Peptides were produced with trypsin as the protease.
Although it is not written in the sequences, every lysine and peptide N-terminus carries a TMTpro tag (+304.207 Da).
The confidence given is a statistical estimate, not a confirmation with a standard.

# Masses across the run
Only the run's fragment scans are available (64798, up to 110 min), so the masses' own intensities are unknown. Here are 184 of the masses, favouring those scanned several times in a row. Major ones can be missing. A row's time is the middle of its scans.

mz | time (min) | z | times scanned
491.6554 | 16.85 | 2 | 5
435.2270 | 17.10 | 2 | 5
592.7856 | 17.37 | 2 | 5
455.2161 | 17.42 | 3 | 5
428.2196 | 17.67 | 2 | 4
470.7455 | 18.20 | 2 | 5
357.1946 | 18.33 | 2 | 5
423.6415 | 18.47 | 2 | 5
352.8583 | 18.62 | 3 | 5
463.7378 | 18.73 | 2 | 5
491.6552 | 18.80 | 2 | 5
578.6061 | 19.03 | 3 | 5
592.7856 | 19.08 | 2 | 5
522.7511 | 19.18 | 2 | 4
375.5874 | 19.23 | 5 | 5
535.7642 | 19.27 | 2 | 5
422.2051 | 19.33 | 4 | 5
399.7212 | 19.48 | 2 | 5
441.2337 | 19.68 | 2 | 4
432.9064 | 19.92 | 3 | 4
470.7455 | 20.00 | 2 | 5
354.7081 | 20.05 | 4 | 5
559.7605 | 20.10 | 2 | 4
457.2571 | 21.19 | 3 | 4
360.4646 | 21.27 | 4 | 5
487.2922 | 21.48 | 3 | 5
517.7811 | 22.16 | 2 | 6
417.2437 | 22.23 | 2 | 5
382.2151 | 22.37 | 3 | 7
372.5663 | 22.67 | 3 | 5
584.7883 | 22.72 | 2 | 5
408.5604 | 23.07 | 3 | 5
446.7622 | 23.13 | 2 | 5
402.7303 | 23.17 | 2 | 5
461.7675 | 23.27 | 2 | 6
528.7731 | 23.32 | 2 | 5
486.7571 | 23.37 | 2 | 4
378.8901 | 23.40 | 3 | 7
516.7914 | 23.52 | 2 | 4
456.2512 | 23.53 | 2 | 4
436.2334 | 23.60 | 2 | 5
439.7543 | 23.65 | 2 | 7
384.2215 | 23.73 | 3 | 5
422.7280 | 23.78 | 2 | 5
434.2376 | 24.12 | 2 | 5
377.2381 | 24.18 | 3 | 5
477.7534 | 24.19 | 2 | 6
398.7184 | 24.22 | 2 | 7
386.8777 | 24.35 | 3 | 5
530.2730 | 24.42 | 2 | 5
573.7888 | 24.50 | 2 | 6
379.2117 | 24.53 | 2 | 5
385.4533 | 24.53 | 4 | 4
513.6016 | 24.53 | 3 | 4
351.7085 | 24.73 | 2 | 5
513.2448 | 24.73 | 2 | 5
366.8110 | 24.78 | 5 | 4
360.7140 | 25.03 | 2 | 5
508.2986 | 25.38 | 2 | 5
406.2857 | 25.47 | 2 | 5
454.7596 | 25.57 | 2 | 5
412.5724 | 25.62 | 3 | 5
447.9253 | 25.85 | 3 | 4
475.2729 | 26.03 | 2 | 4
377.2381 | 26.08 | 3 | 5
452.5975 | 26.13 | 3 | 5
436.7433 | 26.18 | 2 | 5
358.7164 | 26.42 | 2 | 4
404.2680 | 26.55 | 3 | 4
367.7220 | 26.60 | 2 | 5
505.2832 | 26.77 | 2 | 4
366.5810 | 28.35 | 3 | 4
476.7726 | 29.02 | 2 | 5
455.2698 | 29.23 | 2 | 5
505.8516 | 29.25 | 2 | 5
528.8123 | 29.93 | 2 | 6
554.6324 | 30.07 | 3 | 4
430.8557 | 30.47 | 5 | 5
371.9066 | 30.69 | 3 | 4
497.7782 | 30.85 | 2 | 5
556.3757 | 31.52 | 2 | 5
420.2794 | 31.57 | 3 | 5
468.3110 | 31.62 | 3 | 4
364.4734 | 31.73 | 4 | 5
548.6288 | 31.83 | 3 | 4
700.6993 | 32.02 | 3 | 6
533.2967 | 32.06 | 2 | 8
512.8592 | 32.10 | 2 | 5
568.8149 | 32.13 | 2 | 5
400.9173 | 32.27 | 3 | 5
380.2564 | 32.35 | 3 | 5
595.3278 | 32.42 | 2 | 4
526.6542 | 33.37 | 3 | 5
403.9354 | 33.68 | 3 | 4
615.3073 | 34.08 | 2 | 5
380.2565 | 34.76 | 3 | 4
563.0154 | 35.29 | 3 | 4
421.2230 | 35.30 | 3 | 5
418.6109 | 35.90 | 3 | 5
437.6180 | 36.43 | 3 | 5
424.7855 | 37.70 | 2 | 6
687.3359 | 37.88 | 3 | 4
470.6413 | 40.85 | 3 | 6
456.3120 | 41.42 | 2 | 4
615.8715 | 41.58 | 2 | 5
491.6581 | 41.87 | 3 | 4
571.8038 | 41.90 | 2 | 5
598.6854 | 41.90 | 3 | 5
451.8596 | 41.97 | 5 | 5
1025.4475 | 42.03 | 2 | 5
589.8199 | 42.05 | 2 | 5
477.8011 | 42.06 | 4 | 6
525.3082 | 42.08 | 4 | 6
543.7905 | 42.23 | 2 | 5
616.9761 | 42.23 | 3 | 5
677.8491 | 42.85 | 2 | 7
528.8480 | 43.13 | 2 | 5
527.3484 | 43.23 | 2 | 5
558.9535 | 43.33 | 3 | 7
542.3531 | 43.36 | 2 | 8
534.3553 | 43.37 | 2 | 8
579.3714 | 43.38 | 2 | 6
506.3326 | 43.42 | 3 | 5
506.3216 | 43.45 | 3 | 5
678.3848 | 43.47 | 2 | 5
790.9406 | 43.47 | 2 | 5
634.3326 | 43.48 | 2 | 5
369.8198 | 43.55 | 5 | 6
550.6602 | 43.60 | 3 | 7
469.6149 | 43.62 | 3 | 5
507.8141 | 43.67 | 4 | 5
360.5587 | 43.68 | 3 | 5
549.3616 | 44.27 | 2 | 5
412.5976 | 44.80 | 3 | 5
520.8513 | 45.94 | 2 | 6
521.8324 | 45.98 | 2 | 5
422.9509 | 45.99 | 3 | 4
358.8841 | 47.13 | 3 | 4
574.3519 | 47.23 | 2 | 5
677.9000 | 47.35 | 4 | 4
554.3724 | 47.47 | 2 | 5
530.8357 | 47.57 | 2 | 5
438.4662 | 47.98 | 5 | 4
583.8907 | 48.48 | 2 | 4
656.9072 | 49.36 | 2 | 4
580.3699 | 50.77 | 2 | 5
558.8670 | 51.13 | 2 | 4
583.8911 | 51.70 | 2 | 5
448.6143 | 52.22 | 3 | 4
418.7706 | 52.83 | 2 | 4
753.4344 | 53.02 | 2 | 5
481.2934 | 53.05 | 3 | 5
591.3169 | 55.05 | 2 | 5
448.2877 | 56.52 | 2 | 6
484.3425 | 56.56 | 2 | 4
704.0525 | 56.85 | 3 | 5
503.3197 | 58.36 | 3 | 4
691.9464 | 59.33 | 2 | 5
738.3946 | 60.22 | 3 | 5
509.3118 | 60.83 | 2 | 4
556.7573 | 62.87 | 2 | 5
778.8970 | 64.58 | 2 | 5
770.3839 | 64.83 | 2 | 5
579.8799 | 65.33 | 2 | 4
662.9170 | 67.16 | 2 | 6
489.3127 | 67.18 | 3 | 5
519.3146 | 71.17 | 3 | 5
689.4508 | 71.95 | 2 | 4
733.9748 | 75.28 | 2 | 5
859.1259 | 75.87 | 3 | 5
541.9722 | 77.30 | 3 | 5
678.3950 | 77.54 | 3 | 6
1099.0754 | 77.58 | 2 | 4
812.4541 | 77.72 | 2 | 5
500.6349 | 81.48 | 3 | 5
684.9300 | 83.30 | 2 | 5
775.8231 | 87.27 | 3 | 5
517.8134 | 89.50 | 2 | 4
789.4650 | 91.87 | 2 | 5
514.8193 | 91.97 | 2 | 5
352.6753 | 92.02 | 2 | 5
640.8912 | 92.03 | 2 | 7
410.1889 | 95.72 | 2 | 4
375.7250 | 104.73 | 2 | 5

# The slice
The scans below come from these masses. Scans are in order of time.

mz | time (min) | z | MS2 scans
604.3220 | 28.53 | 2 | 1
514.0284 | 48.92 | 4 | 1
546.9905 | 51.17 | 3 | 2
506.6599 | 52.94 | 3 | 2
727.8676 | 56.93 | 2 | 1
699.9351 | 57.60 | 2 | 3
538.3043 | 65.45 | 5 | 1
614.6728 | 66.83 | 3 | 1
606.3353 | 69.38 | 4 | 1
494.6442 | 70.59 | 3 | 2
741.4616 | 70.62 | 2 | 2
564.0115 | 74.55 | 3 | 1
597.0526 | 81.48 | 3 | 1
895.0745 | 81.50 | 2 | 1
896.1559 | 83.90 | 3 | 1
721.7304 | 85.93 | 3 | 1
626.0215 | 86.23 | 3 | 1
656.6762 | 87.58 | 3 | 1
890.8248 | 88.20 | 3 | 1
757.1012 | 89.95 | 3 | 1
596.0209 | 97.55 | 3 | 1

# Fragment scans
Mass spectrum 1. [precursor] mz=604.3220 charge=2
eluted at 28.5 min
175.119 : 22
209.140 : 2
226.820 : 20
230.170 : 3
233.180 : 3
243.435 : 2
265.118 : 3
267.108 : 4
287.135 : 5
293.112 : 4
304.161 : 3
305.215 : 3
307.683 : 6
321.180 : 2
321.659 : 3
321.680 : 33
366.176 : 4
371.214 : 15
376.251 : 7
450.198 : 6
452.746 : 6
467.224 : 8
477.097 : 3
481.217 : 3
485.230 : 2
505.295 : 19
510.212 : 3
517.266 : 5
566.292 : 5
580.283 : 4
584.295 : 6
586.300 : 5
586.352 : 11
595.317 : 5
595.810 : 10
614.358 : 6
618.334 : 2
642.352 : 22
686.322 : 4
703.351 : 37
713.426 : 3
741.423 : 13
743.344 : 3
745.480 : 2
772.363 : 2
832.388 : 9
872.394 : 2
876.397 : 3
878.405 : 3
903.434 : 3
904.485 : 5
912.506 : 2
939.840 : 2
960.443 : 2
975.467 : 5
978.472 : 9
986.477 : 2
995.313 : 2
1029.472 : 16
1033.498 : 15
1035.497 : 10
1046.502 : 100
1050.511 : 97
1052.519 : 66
Assignment: AEHVYER (prob. 0.99)
Annotation: y1 175.119, y2-NH3 287.135, y2 304.161, whole tag 305.215, int(EHV) 366.176, b4(2+) 371.214, b1 376.251, y3-NH3 450.198, b5(2+) 452.746, y3 467.224, b2 505.295, b6(2+) 517.266, y4 566.292, parent-H2O(2+) 595.317, parent-NH3(2+) 595.810, a3 614.358, b3 642.352, y5-NH3 686.322, y5 703.351, a4 713.426, b4 741.423, y6 832.388, b5 904.485

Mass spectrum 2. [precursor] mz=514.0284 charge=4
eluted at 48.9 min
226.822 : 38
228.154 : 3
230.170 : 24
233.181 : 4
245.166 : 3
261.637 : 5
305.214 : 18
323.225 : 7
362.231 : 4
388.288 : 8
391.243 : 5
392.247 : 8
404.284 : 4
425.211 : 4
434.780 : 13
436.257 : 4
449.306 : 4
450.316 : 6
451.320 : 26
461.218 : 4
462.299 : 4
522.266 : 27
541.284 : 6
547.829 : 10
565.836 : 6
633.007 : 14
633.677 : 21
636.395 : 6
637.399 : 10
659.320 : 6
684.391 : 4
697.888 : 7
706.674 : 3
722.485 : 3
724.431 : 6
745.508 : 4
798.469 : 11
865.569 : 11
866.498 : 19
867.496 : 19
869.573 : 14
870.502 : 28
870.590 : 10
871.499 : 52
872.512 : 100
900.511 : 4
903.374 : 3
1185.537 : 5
Assignment: MKPEWNHPYSR (prob. 0.90)
Annotation: y4(2+) 261.637, whole tag 305.214, y3 425.211, b2(2+) 434.780, b1 436.257, y4 522.266, b4(2+) 547.829, y5 659.320, b6(2+) 697.888, y9 1185.537

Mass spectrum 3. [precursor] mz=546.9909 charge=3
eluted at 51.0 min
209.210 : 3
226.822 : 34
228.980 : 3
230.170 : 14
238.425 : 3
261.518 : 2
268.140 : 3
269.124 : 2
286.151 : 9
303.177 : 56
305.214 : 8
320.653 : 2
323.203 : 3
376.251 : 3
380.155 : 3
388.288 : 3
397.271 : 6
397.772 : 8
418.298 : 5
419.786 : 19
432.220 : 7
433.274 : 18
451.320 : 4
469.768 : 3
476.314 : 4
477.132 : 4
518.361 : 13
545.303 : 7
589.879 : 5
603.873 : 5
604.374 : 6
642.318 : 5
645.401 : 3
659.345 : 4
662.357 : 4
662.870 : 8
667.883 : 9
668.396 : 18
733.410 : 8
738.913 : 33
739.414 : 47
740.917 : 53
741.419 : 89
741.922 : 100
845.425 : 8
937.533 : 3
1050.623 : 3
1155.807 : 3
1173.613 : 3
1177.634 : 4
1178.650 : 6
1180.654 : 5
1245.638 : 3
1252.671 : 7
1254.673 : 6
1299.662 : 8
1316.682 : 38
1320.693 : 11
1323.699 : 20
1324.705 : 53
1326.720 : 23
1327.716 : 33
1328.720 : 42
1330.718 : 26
Assignment: GKWNLEQR (prob. 0.90)
Annotation: y2-NH3 286.151, y2 303.177, whole tag 305.214, b2(2+) 397.772, y3 432.220, y4 545.303, b5(2+) 604.374, y5-NH3 642.318, y5 659.345, y6 845.425

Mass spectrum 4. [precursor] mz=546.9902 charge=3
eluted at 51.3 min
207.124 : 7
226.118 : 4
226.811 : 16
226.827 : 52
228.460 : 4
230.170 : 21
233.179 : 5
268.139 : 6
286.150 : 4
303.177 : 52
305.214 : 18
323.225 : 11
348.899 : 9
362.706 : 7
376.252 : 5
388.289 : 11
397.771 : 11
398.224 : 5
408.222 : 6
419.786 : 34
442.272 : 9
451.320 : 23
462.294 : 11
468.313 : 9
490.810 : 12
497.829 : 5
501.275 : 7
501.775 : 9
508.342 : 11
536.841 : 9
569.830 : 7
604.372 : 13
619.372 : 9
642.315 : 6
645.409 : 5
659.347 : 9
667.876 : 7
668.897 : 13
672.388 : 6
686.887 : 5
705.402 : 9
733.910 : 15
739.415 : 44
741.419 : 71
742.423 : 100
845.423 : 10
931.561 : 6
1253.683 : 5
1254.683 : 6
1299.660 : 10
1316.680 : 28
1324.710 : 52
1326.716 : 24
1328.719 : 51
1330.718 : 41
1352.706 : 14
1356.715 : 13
The same precursor as scan 3 and at about the same time. Shared peaks include that scan's b2(2+), b5(2+), y2, y5 and y6.
Assignment: GKWNLEQR (prob. 0.90)
Annotation: y2-NH3 286.150, y2 303.177, whole tag 305.214, b2(2+) 397.771, b3(2+) 490.810, b5(2+) 604.372, y5-NH3 642.315, y5 659.347, b6(2+) 668.897, y6 845.423

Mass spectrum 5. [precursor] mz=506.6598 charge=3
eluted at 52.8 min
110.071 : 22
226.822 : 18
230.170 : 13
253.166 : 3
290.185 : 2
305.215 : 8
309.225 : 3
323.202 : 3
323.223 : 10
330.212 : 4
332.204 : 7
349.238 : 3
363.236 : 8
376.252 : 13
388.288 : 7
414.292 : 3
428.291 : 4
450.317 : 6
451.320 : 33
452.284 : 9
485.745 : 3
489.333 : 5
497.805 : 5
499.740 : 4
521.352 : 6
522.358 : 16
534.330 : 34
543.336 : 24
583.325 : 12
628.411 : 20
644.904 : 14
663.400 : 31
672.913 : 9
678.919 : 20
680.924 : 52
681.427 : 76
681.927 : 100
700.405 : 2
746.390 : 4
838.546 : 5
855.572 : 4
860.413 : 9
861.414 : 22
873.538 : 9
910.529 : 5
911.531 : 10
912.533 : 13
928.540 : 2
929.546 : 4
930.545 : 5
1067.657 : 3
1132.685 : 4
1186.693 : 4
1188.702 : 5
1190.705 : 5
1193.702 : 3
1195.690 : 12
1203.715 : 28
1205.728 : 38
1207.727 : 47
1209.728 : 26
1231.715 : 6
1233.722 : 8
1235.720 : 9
Assignment: ALRPLPDK (prob. 0.98)
Annotation: whole tag 305.215, y3-H2O(2+) 323.202, b3(2+) 323.223, y3(2+) 332.204, b4-NH3(2+) 363.236, b1 376.252, b5(2+) 428.291, y1 451.320, b2 489.333, b7(2+) 534.330, b3-NH3 628.411, y3 663.400, b5-NH3 838.546, b5 855.572, y5 873.538, b7 1067.657

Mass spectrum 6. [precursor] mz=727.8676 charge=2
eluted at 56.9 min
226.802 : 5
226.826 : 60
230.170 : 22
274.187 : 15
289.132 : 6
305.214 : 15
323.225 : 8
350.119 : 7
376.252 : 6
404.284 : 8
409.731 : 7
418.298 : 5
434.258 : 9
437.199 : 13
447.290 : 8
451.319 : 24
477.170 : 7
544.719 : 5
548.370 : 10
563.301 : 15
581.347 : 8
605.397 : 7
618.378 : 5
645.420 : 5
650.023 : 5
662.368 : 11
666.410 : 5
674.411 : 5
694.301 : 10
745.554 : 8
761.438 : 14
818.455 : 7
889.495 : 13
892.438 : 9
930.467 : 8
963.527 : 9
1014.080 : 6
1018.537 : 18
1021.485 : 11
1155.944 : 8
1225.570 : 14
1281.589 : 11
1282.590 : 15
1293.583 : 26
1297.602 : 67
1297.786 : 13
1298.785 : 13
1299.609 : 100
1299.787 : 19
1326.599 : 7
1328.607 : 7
Assignment: EEVVGAEMMR (prob. 0.99)
Annotation: y2-NH3 289.132, whole tag 305.214, b1 434.258, y3 437.199, b2 563.301, b3 662.368, y6 694.301, b4 761.438, b5 818.455, b6 889.495, y8 892.438, b7 1018.537, y9 1021.485

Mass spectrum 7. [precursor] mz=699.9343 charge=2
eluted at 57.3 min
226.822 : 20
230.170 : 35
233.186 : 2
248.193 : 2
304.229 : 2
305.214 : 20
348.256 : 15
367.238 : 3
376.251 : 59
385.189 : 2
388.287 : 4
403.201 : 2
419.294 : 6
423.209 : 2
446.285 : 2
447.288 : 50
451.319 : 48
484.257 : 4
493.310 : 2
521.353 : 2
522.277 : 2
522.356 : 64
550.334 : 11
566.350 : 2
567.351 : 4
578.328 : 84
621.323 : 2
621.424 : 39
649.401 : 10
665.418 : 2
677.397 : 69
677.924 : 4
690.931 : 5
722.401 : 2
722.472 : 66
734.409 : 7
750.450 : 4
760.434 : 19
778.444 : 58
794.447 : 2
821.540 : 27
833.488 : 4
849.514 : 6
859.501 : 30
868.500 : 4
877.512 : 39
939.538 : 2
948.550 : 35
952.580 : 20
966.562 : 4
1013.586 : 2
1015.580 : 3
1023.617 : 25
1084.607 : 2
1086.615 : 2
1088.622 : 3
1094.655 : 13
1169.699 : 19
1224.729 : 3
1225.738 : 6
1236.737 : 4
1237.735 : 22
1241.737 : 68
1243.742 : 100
Assignment: AAMVTVAK (prob. 0.99)
Annotation: whole tag 305.214, a1 348.256, b1 376.251, int(AMVT) 403.201, a2 419.294, b2 447.288, y1 451.319, y2 522.356, a3 550.334, b3 578.328, y3 621.424, a4 649.401, b4 677.397, parent-H2O(2+) 690.931, y4 722.472, a5 750.450, b5-H2O 760.434, b5 778.444, y5 821.540, a6 849.514, b6-H2O 859.501, b6 877.512, b7 948.550, y6 952.580, y7 1023.617

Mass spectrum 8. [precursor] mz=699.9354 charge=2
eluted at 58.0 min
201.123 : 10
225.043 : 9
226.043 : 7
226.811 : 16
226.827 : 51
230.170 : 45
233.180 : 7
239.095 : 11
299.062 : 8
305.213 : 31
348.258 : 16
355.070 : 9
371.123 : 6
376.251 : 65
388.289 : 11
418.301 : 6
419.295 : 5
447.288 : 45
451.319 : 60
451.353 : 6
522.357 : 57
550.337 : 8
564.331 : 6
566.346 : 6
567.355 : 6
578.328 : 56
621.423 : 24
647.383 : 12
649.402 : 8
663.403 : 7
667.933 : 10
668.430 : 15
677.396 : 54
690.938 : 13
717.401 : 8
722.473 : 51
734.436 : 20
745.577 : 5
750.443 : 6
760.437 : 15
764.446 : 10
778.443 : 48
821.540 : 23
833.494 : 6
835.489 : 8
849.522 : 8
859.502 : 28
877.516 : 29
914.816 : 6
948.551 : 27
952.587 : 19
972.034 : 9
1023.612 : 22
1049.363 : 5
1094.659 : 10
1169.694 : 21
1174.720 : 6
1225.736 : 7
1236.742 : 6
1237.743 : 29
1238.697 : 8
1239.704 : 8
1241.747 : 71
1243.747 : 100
Same precursor as scan 7. Recurring here: that scan's b7, y1, y2, y3, y4, y5, y6 and y7.
Assignment: AAMVTVAK (prob. 0.99)
Annotation: int(VT) 201.123, whole tag 305.213, a1 348.258, b1 376.251, a2 419.295, b2 447.288, y1 451.319, y2 522.357, a3 550.337, b3 578.328, y3 621.423, a4 649.402, b4 677.396, y4 722.473, b5-H2O 760.437, b5 778.443, y5 821.540, a6 849.522, b6-H2O 859.502, b6 877.516, b7 948.551, y6 952.587, y7 1023.612

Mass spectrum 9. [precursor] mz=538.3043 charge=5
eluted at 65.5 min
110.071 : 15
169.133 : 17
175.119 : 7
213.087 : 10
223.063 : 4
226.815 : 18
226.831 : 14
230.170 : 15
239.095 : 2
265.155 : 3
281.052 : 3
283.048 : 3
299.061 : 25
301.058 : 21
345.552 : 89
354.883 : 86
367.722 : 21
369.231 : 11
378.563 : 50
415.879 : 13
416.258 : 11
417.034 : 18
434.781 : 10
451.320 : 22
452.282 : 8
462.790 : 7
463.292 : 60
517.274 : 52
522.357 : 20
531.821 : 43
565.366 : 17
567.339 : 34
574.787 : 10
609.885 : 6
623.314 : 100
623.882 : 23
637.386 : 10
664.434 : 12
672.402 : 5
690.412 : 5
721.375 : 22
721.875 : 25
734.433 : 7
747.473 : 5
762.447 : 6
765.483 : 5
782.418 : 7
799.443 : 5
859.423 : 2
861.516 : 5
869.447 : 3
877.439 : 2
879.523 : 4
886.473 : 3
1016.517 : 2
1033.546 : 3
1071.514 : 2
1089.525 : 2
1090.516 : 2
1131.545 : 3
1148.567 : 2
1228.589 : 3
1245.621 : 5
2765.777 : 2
Assignment: MKGHALPVPDFSPEEIRR (prob. 0.99)
Annotation: immonium H 110.071, y1 175.119, int(PD) 213.087, b4(3+) 354.883, b5(3+) 378.563, y10(3+) 415.879, b6(3+) 416.258, b2(2+) 434.781, b3(2+) 463.292, y8(2+) 517.274, b4(2+) 531.821, b5(2+) 567.339, y9(2+) 574.787, y10(2+) 623.314, b6(2+) 623.882, b7(2+) 672.402, y12(2+) 721.375, y12(2+)+i 721.875, y6-NH3 782.418, y6 799.443, y7-NH3 869.447, y7 886.473, y8-NH3 1016.517, y8 1033.546, y9-NH3 1131.545, y9 1148.567, y10-NH3 1228.589, y10 1245.621

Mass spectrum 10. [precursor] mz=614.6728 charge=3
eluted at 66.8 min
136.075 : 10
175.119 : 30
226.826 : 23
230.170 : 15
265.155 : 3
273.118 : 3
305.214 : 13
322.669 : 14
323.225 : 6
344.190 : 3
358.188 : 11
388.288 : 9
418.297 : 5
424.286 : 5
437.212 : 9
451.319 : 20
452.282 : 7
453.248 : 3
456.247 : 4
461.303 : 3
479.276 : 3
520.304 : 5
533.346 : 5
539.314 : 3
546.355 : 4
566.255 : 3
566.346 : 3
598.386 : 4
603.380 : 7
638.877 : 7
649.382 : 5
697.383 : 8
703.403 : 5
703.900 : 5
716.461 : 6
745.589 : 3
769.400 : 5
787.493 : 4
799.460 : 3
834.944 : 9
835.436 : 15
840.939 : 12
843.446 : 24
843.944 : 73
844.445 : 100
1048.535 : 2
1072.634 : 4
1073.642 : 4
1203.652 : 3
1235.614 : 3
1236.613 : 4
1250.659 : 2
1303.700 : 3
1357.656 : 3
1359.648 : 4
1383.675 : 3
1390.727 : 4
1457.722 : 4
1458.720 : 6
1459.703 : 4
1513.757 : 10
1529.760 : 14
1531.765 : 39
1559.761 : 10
Assignment: FSTGFKEFDR (prob. 0.99)
Annotation: y1 175.119, y2-NH3 273.118, whole tag 305.214, a1 424.286, y3 437.212, b1 452.282, b2 539.314, y4 566.255, b6(2+) 638.877, b4 697.383, b7(2+) 703.403, b7(2+)+i 703.900, b5 844.445, y8 1303.700, y9 1390.727

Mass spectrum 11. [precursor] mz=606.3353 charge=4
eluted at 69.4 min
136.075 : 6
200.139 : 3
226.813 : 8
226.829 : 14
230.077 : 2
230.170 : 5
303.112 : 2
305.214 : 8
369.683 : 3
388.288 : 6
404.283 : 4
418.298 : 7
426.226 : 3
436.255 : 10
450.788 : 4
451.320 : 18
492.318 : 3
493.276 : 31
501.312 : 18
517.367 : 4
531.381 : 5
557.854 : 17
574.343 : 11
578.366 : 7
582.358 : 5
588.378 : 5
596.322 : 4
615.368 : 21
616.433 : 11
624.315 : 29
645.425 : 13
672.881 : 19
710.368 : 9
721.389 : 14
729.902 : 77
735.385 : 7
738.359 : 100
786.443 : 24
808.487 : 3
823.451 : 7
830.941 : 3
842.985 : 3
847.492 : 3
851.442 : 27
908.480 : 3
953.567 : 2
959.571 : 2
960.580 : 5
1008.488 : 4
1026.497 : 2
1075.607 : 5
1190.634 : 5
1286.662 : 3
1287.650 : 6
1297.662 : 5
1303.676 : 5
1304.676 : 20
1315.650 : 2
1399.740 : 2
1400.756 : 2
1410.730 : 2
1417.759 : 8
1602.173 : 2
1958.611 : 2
Assignment: MGMNIINDDITGRVHK (prob. 0.99)
Annotation: int(ND) 230.077, int(GMN) 303.112, whole tag 305.214, b1 436.255, y5(2+) 450.788, y1 451.320, b2 493.276, y6(2+) 501.312, y7(2+) 557.854, y2 588.378, a3 596.322, y8(2+) 615.368, b3 624.315, y9(2+) 672.881, a4 710.368, y10-NH3(2+) 721.389, y10(2+) 729.902, b4 738.359, y11(2+) 786.443, a5 823.451, y12(2+) 842.985, b5 851.442

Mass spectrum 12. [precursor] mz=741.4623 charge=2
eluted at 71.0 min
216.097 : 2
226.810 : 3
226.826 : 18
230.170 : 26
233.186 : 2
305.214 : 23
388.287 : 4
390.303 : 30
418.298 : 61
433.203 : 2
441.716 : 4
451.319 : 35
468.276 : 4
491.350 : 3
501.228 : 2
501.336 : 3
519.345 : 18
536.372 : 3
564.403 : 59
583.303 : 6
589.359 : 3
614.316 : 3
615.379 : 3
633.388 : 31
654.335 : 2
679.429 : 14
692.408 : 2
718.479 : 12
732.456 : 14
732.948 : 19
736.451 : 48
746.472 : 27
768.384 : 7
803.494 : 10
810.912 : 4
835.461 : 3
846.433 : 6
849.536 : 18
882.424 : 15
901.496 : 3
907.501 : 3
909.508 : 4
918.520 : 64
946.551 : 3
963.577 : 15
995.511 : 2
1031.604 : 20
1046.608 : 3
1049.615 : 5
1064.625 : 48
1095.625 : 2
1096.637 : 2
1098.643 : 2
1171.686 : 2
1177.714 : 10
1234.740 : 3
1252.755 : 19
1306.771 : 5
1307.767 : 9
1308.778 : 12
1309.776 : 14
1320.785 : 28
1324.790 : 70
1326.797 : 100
Assignment: ITNLGDLK (prob. 0.99)
Annotation: int(TN) 216.097, whole tag 305.214, a1 390.303, b1 418.298, y1 451.319, a2 491.350, b2-H2O 501.336, b2 519.345, y2 564.403, b3-H2O 615.379, b3 633.388, y3 679.429, a4 718.479, parent-H2O(2+) 732.456, parent-NH3(2+) 732.948, y4 736.451, b4 746.472, b5 803.494, y5 849.536, b6-NH3 901.496, b6 918.520, y6-NH3 946.551, y6 963.577, b7 1031.604, y7-H2O 1046.608, y7 1064.625

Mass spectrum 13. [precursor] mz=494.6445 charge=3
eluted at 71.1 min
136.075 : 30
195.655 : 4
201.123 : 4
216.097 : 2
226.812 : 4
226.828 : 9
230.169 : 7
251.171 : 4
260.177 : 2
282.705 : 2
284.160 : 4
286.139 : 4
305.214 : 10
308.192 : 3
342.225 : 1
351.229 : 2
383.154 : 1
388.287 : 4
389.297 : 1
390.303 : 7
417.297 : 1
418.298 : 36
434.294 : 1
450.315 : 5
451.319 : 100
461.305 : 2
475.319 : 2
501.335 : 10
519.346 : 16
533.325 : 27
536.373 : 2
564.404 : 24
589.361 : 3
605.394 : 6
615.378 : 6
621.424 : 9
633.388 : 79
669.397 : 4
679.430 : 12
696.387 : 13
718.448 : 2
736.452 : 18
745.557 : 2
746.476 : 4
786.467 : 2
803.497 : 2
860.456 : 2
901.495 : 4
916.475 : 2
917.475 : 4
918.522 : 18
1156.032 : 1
The same neutral mass as scan 12, at another charge and at about the same time. Recurring here: that scan's b3, b4, b5, b6, y1, y2, y3 and y4.
Assignment: ITNLGDLK (prob. 0.99)
Annotation: int(TN) 216.097, y2(2+) 282.705, int(LGD) 286.139, whole tag 305.214, a1 390.303, b1 418.298, y1-NH3 434.294, y1 451.319, b2-H2O 501.335, b2 519.346, y2 564.404, a3 605.394, b3-H2O 615.378, b3 633.388, y3 679.430, y4-H2O 718.448, y4 736.452, b4 746.476, b5-NH3 786.467, b5 803.497, b6-NH3 901.495, b6 918.522

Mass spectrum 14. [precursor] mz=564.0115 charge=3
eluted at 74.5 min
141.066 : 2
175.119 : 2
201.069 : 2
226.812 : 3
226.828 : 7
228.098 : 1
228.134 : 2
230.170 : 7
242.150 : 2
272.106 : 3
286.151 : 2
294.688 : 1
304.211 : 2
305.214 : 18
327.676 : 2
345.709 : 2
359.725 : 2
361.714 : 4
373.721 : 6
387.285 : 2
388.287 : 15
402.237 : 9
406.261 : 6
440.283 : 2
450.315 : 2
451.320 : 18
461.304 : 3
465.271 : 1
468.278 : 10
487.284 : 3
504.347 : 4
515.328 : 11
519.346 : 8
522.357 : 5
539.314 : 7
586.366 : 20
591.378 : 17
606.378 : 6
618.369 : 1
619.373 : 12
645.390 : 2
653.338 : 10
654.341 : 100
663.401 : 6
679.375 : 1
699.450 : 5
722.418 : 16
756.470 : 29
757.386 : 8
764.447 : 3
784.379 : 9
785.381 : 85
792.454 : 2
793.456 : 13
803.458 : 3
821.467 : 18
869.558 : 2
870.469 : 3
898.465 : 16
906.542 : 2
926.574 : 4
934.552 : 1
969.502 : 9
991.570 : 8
Assignment: TISGTGLGLAIVQR (prob. 0.99)
Annotation: y1 175.119, int(GLG) 228.134, int(GLA) 242.150, y2-NH3 286.151, whole tag 305.214, b1 406.261, y4 515.328, b2 519.346, y5 586.366, b3 606.378, b4-H2O 645.390, b4 663.401, y6 699.450, y7 756.470, b5 764.447, b6-H2O 803.458, b6 821.467, y8 869.558, y9 926.574, b7 934.552, b8 991.570

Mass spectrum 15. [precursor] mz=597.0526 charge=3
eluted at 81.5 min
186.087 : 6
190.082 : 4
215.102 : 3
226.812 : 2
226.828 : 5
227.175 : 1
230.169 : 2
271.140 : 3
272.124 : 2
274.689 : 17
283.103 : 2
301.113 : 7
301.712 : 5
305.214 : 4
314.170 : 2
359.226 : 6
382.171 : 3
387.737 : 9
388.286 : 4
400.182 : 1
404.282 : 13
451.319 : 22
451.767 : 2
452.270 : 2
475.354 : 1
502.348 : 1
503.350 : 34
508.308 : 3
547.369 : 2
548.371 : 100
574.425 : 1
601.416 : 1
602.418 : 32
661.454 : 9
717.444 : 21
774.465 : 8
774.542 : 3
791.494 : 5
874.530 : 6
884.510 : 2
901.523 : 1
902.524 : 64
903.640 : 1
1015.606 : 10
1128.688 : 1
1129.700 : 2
Assignment: VVVDGQILLPK (prob. 0.99)
Annotation: int(GQ) 186.087, int(VD) 215.102, int(IL) 227.175, int(VDG) 272.124, y2(2+) 274.689, int(DGQ) 301.113, whole tag 305.214, int(VVD) 314.170, int(VDGQ) 400.182, b1 404.282, y1 451.319, a2 475.354, b2 503.350, y2 548.371, a3 574.425, b3 602.418, y3 661.454, b4 717.444, b5 774.465, y4 774.542, a6 874.530, b6-H2O 884.510, b6 902.524, b7 1015.606, b8 1128.688, b8+i 1129.700

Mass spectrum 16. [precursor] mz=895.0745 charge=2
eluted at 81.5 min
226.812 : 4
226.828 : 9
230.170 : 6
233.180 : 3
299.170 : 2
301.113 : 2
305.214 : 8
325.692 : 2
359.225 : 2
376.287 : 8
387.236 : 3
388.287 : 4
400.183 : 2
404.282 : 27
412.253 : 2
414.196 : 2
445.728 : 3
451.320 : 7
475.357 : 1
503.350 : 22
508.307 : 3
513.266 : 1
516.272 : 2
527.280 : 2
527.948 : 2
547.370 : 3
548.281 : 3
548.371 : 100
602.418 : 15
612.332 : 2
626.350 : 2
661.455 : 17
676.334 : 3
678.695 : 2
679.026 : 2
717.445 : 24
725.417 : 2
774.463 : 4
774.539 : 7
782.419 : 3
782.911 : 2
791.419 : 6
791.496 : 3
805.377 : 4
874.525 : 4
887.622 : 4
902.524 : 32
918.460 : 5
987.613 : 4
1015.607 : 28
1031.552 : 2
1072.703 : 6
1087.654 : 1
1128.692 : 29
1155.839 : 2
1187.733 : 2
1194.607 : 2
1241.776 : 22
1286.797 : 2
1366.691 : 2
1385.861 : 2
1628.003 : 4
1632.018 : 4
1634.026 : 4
Same neutral mass as scan 15, at another charge and at about the same time. Shared peaks include scan 15's b5, b6, b7, b8, y1, y2, y3 and y4.
Assignment: VVVDGQILLPK (prob. 0.99)
Annotation: int(GQI) 299.170, int(DGQ) 301.113, whole tag 305.214, a1 376.287, int(VDGQ) 400.183, b1 404.282, int(GQIL) 412.253, int(DGQI) 414.196, y1 451.320, a2 475.357, b2 503.350, y2 548.371, b3 602.418, y3 661.455, b4 717.445, b5 774.463, y4 774.539, a6 874.525, y5 887.622, b6 902.524, a7 987.613, b7 1015.607, y7 1072.703, b8 1128.692, y8 1187.733, b9 1241.776, y9 1286.797, y10 1385.861

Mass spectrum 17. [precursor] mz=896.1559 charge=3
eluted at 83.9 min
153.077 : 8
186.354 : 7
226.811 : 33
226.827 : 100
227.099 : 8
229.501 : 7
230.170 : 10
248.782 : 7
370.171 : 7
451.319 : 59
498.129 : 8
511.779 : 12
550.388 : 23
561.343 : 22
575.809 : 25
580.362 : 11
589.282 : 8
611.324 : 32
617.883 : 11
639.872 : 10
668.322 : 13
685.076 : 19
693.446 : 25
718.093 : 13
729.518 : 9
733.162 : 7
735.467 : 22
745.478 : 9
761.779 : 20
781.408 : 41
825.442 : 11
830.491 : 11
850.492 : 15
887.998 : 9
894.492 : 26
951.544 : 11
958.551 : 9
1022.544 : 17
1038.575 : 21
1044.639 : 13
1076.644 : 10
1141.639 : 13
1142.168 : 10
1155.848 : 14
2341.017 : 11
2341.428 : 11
Assignment: EM(+15.99)SLLQQALTNVSTDGQVK (prob. 0.99)
Annotation: y1 451.319, y2 550.388, b3 668.322, y4 735.467, b4 781.408, b5-CH4SO 830.491, y5 850.492, b5 894.492, y6 951.544, b6-CH4SO 958.551, b6 1022.544, y7 1038.575

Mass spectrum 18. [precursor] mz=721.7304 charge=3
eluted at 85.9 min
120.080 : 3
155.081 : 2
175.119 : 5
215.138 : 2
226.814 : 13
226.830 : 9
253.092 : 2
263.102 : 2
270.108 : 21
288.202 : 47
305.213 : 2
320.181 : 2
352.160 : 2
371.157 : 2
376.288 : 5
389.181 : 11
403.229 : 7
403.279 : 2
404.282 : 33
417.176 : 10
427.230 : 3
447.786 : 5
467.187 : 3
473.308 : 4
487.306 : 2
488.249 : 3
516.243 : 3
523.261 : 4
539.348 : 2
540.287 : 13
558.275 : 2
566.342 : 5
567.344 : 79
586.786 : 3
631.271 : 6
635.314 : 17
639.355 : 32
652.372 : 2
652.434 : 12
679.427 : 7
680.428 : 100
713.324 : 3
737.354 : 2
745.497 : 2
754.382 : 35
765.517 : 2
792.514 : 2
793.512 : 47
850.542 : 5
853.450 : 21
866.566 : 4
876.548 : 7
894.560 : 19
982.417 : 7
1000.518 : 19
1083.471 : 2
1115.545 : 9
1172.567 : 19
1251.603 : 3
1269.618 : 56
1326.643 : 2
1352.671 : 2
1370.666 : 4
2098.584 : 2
Assignment: VYILTPGDFVDVHDLR (prob. 0.99)
Annotation: immonium F 120.080, int(PG) 155.081, y1 175.119, int(LT) 215.138, int(HD) 253.092, int(DF) 263.102, int(PGD) 270.108, y2 288.202, whole tag 305.213, y5(2+) 320.181, int(DVH) 352.160, int(TPGD) 371.157, a1 376.288, y3 403.229, b1 404.282, int(PGDF) 417.176, y7(2+) 427.230, int(DVHD) 467.187, int(PGDFV) 516.243, y4-NH3 523.261, a2 539.348, y4 540.287, y9(2+) 558.275, b2 567.344, y10(2+) 586.786, int(PGDFVD) 631.271, y11(2+) 635.314, y5 639.355, a3 652.434, b3 680.428, y6-NH3 737.354, y6 754.382, a4 765.517, b4 793.512, y7 853.450, a5 866.566, b5-H2O 876.548, b5 894.560, y8 1000.518, y9 1115.545, y10 1172.567, y11-H2O 1251.603, y11 1269.618, y12 1370.666

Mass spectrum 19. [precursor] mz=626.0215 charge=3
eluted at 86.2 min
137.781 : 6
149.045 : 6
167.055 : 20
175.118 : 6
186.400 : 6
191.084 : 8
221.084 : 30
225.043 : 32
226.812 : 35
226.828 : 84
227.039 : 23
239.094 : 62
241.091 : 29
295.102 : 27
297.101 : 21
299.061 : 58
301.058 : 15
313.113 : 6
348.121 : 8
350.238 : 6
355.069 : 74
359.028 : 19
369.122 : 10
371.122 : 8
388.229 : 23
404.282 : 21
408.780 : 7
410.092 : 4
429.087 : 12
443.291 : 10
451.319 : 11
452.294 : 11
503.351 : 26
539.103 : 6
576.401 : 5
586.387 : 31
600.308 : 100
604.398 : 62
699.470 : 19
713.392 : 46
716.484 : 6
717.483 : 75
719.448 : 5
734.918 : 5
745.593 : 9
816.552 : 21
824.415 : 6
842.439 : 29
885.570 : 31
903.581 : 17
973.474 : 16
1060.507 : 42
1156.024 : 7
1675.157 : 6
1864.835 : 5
Assignment: VVTLVSMELPDNVR (prob. 0.99)
Annotation: y1 175.118, int(SME) 348.121, y3 388.229, b1 404.282, b2 503.351, a3 576.401, b3-H2O 586.387, y5 600.308, b3 604.398, b4-H2O 699.470, y6 713.392, b4 717.483, b5 816.552, y7 842.439, b6-H2O 885.570, b6 903.581, y8 973.474, y9 1060.507

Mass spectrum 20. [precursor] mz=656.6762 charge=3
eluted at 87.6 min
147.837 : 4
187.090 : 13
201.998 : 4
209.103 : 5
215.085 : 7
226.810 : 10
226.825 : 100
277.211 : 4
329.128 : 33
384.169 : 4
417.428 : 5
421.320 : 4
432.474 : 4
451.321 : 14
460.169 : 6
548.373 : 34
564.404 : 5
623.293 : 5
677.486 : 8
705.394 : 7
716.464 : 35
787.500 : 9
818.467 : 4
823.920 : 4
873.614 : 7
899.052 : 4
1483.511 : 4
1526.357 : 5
Assignment: unassigned

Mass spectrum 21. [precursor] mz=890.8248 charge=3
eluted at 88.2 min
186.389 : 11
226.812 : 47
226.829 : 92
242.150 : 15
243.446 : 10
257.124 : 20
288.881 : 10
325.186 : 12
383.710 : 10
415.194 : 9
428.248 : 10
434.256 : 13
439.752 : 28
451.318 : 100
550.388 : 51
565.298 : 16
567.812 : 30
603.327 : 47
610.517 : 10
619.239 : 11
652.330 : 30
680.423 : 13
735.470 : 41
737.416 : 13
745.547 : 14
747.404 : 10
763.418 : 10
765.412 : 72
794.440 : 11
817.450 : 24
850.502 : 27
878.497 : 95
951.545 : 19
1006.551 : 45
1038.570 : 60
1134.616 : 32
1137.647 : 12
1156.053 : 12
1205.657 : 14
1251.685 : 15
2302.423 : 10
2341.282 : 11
Against scan 17, this peptide measures about 15.99 Da lighter. Shared peaks include that scan's y1, y2, y4, y5, y6 and y7. Shifted by that mass: scan 17's b3 to 652.330, b4 to 765.412, b5 to 878.497, b6 to 1006.551.
Assignment: EMSLLQQALTNVSTDGQVK (prob. 0.99)
Annotation: int(LQ) 242.150, int(QQ) 257.124, int(LTNV) 428.248, b1 434.256, y1 451.318, y2 550.388, b2 565.298, b3 652.330, y4 735.470, a4 737.416, b4-H2O 747.404, b4 765.412, y5 850.502, b5 878.497, y6 951.545, b6 1006.551, y7 1038.570, b7 1134.616, y8 1137.647, b8 1205.657, y9 1251.685

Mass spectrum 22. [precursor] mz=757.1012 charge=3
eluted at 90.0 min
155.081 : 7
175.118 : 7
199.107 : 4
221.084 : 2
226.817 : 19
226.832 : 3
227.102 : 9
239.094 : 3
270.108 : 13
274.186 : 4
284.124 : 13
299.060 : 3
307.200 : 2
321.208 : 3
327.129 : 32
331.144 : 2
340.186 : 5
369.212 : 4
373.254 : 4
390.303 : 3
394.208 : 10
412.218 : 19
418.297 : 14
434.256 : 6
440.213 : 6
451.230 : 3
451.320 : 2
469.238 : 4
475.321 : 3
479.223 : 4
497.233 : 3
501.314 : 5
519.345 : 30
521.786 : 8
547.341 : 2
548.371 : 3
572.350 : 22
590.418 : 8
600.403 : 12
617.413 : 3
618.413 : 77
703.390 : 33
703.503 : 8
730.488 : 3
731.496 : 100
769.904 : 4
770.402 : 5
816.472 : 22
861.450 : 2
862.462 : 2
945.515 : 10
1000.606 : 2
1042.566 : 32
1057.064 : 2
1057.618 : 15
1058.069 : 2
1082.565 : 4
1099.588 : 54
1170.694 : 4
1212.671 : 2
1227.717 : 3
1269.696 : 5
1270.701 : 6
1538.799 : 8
Assignment: LTVIPGDGIGPEIMAQVVR (prob. 0.99)
Annotation: int(PG) 155.081, y1 175.118, int(PE-CO) 199.107, int(PE) 227.102, int(PGD) 270.108, y2 274.186, int(GPE) 284.124, int(PGDG) 327.129, int(MAQ) 331.144, int(PEI) 340.186, y3 373.254, a1 390.303, b1 418.297, int(PGDGI) 440.213, int(PGDGIG) 497.233, y4 501.314, b2 519.345, y9(2+) 521.786, y5 572.350, a3 590.418, b3-H2O 600.403, b3 618.413, y6 703.390, a4 703.503, b4 731.496, y15(2+) 769.904, y15(2+)+i 770.402, y7 816.472, y8 945.515, y9 1042.566, b8 1057.618, y10-NH3 1082.565, y10 1099.588, b9 1170.694, y11 1212.671, b10 1227.717, y12 1269.696, y12+i 1270.701, y15 1538.799

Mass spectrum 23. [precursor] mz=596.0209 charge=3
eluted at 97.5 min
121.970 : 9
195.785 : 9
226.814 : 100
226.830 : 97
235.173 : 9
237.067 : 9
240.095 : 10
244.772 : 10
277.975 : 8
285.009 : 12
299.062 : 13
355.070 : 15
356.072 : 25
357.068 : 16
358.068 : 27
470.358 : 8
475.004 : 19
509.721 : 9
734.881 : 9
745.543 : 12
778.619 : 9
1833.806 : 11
Assignment: unidentified

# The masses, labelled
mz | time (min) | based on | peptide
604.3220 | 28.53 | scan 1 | AEHVYER
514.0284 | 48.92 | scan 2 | MKPEWNHPYSR
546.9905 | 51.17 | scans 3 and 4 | GKWNLEQR
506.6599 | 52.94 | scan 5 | ALRPLPDK
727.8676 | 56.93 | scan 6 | EEVVGAEMMR
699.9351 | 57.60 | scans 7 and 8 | AAMVTVAK
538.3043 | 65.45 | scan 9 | MKGHALPVPDFSPEEIRR
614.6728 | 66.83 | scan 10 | FSTGFKEFDR
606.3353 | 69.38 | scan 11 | MGMNIINDDITGRVHK
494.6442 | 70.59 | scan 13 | ITNLGDLK
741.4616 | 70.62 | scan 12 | ITNLGDLK
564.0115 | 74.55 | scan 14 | TISGTGLGLAIVQR
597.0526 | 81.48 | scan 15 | VVVDGQILLPK
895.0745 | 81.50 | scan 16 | VVVDGQILLPK
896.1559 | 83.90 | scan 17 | EM(+15.99)SLLQQALTNVSTDGQVK
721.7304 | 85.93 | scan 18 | VYILTPGDFVDVHDLR
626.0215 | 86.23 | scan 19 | VVTLVSMELPDNVR
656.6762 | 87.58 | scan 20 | unassigned
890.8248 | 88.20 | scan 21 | EMSLLQQALTNVSTDGQVK
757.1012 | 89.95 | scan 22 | LTVIPGDGIGPEIMAQVVR
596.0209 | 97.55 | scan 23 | unassigned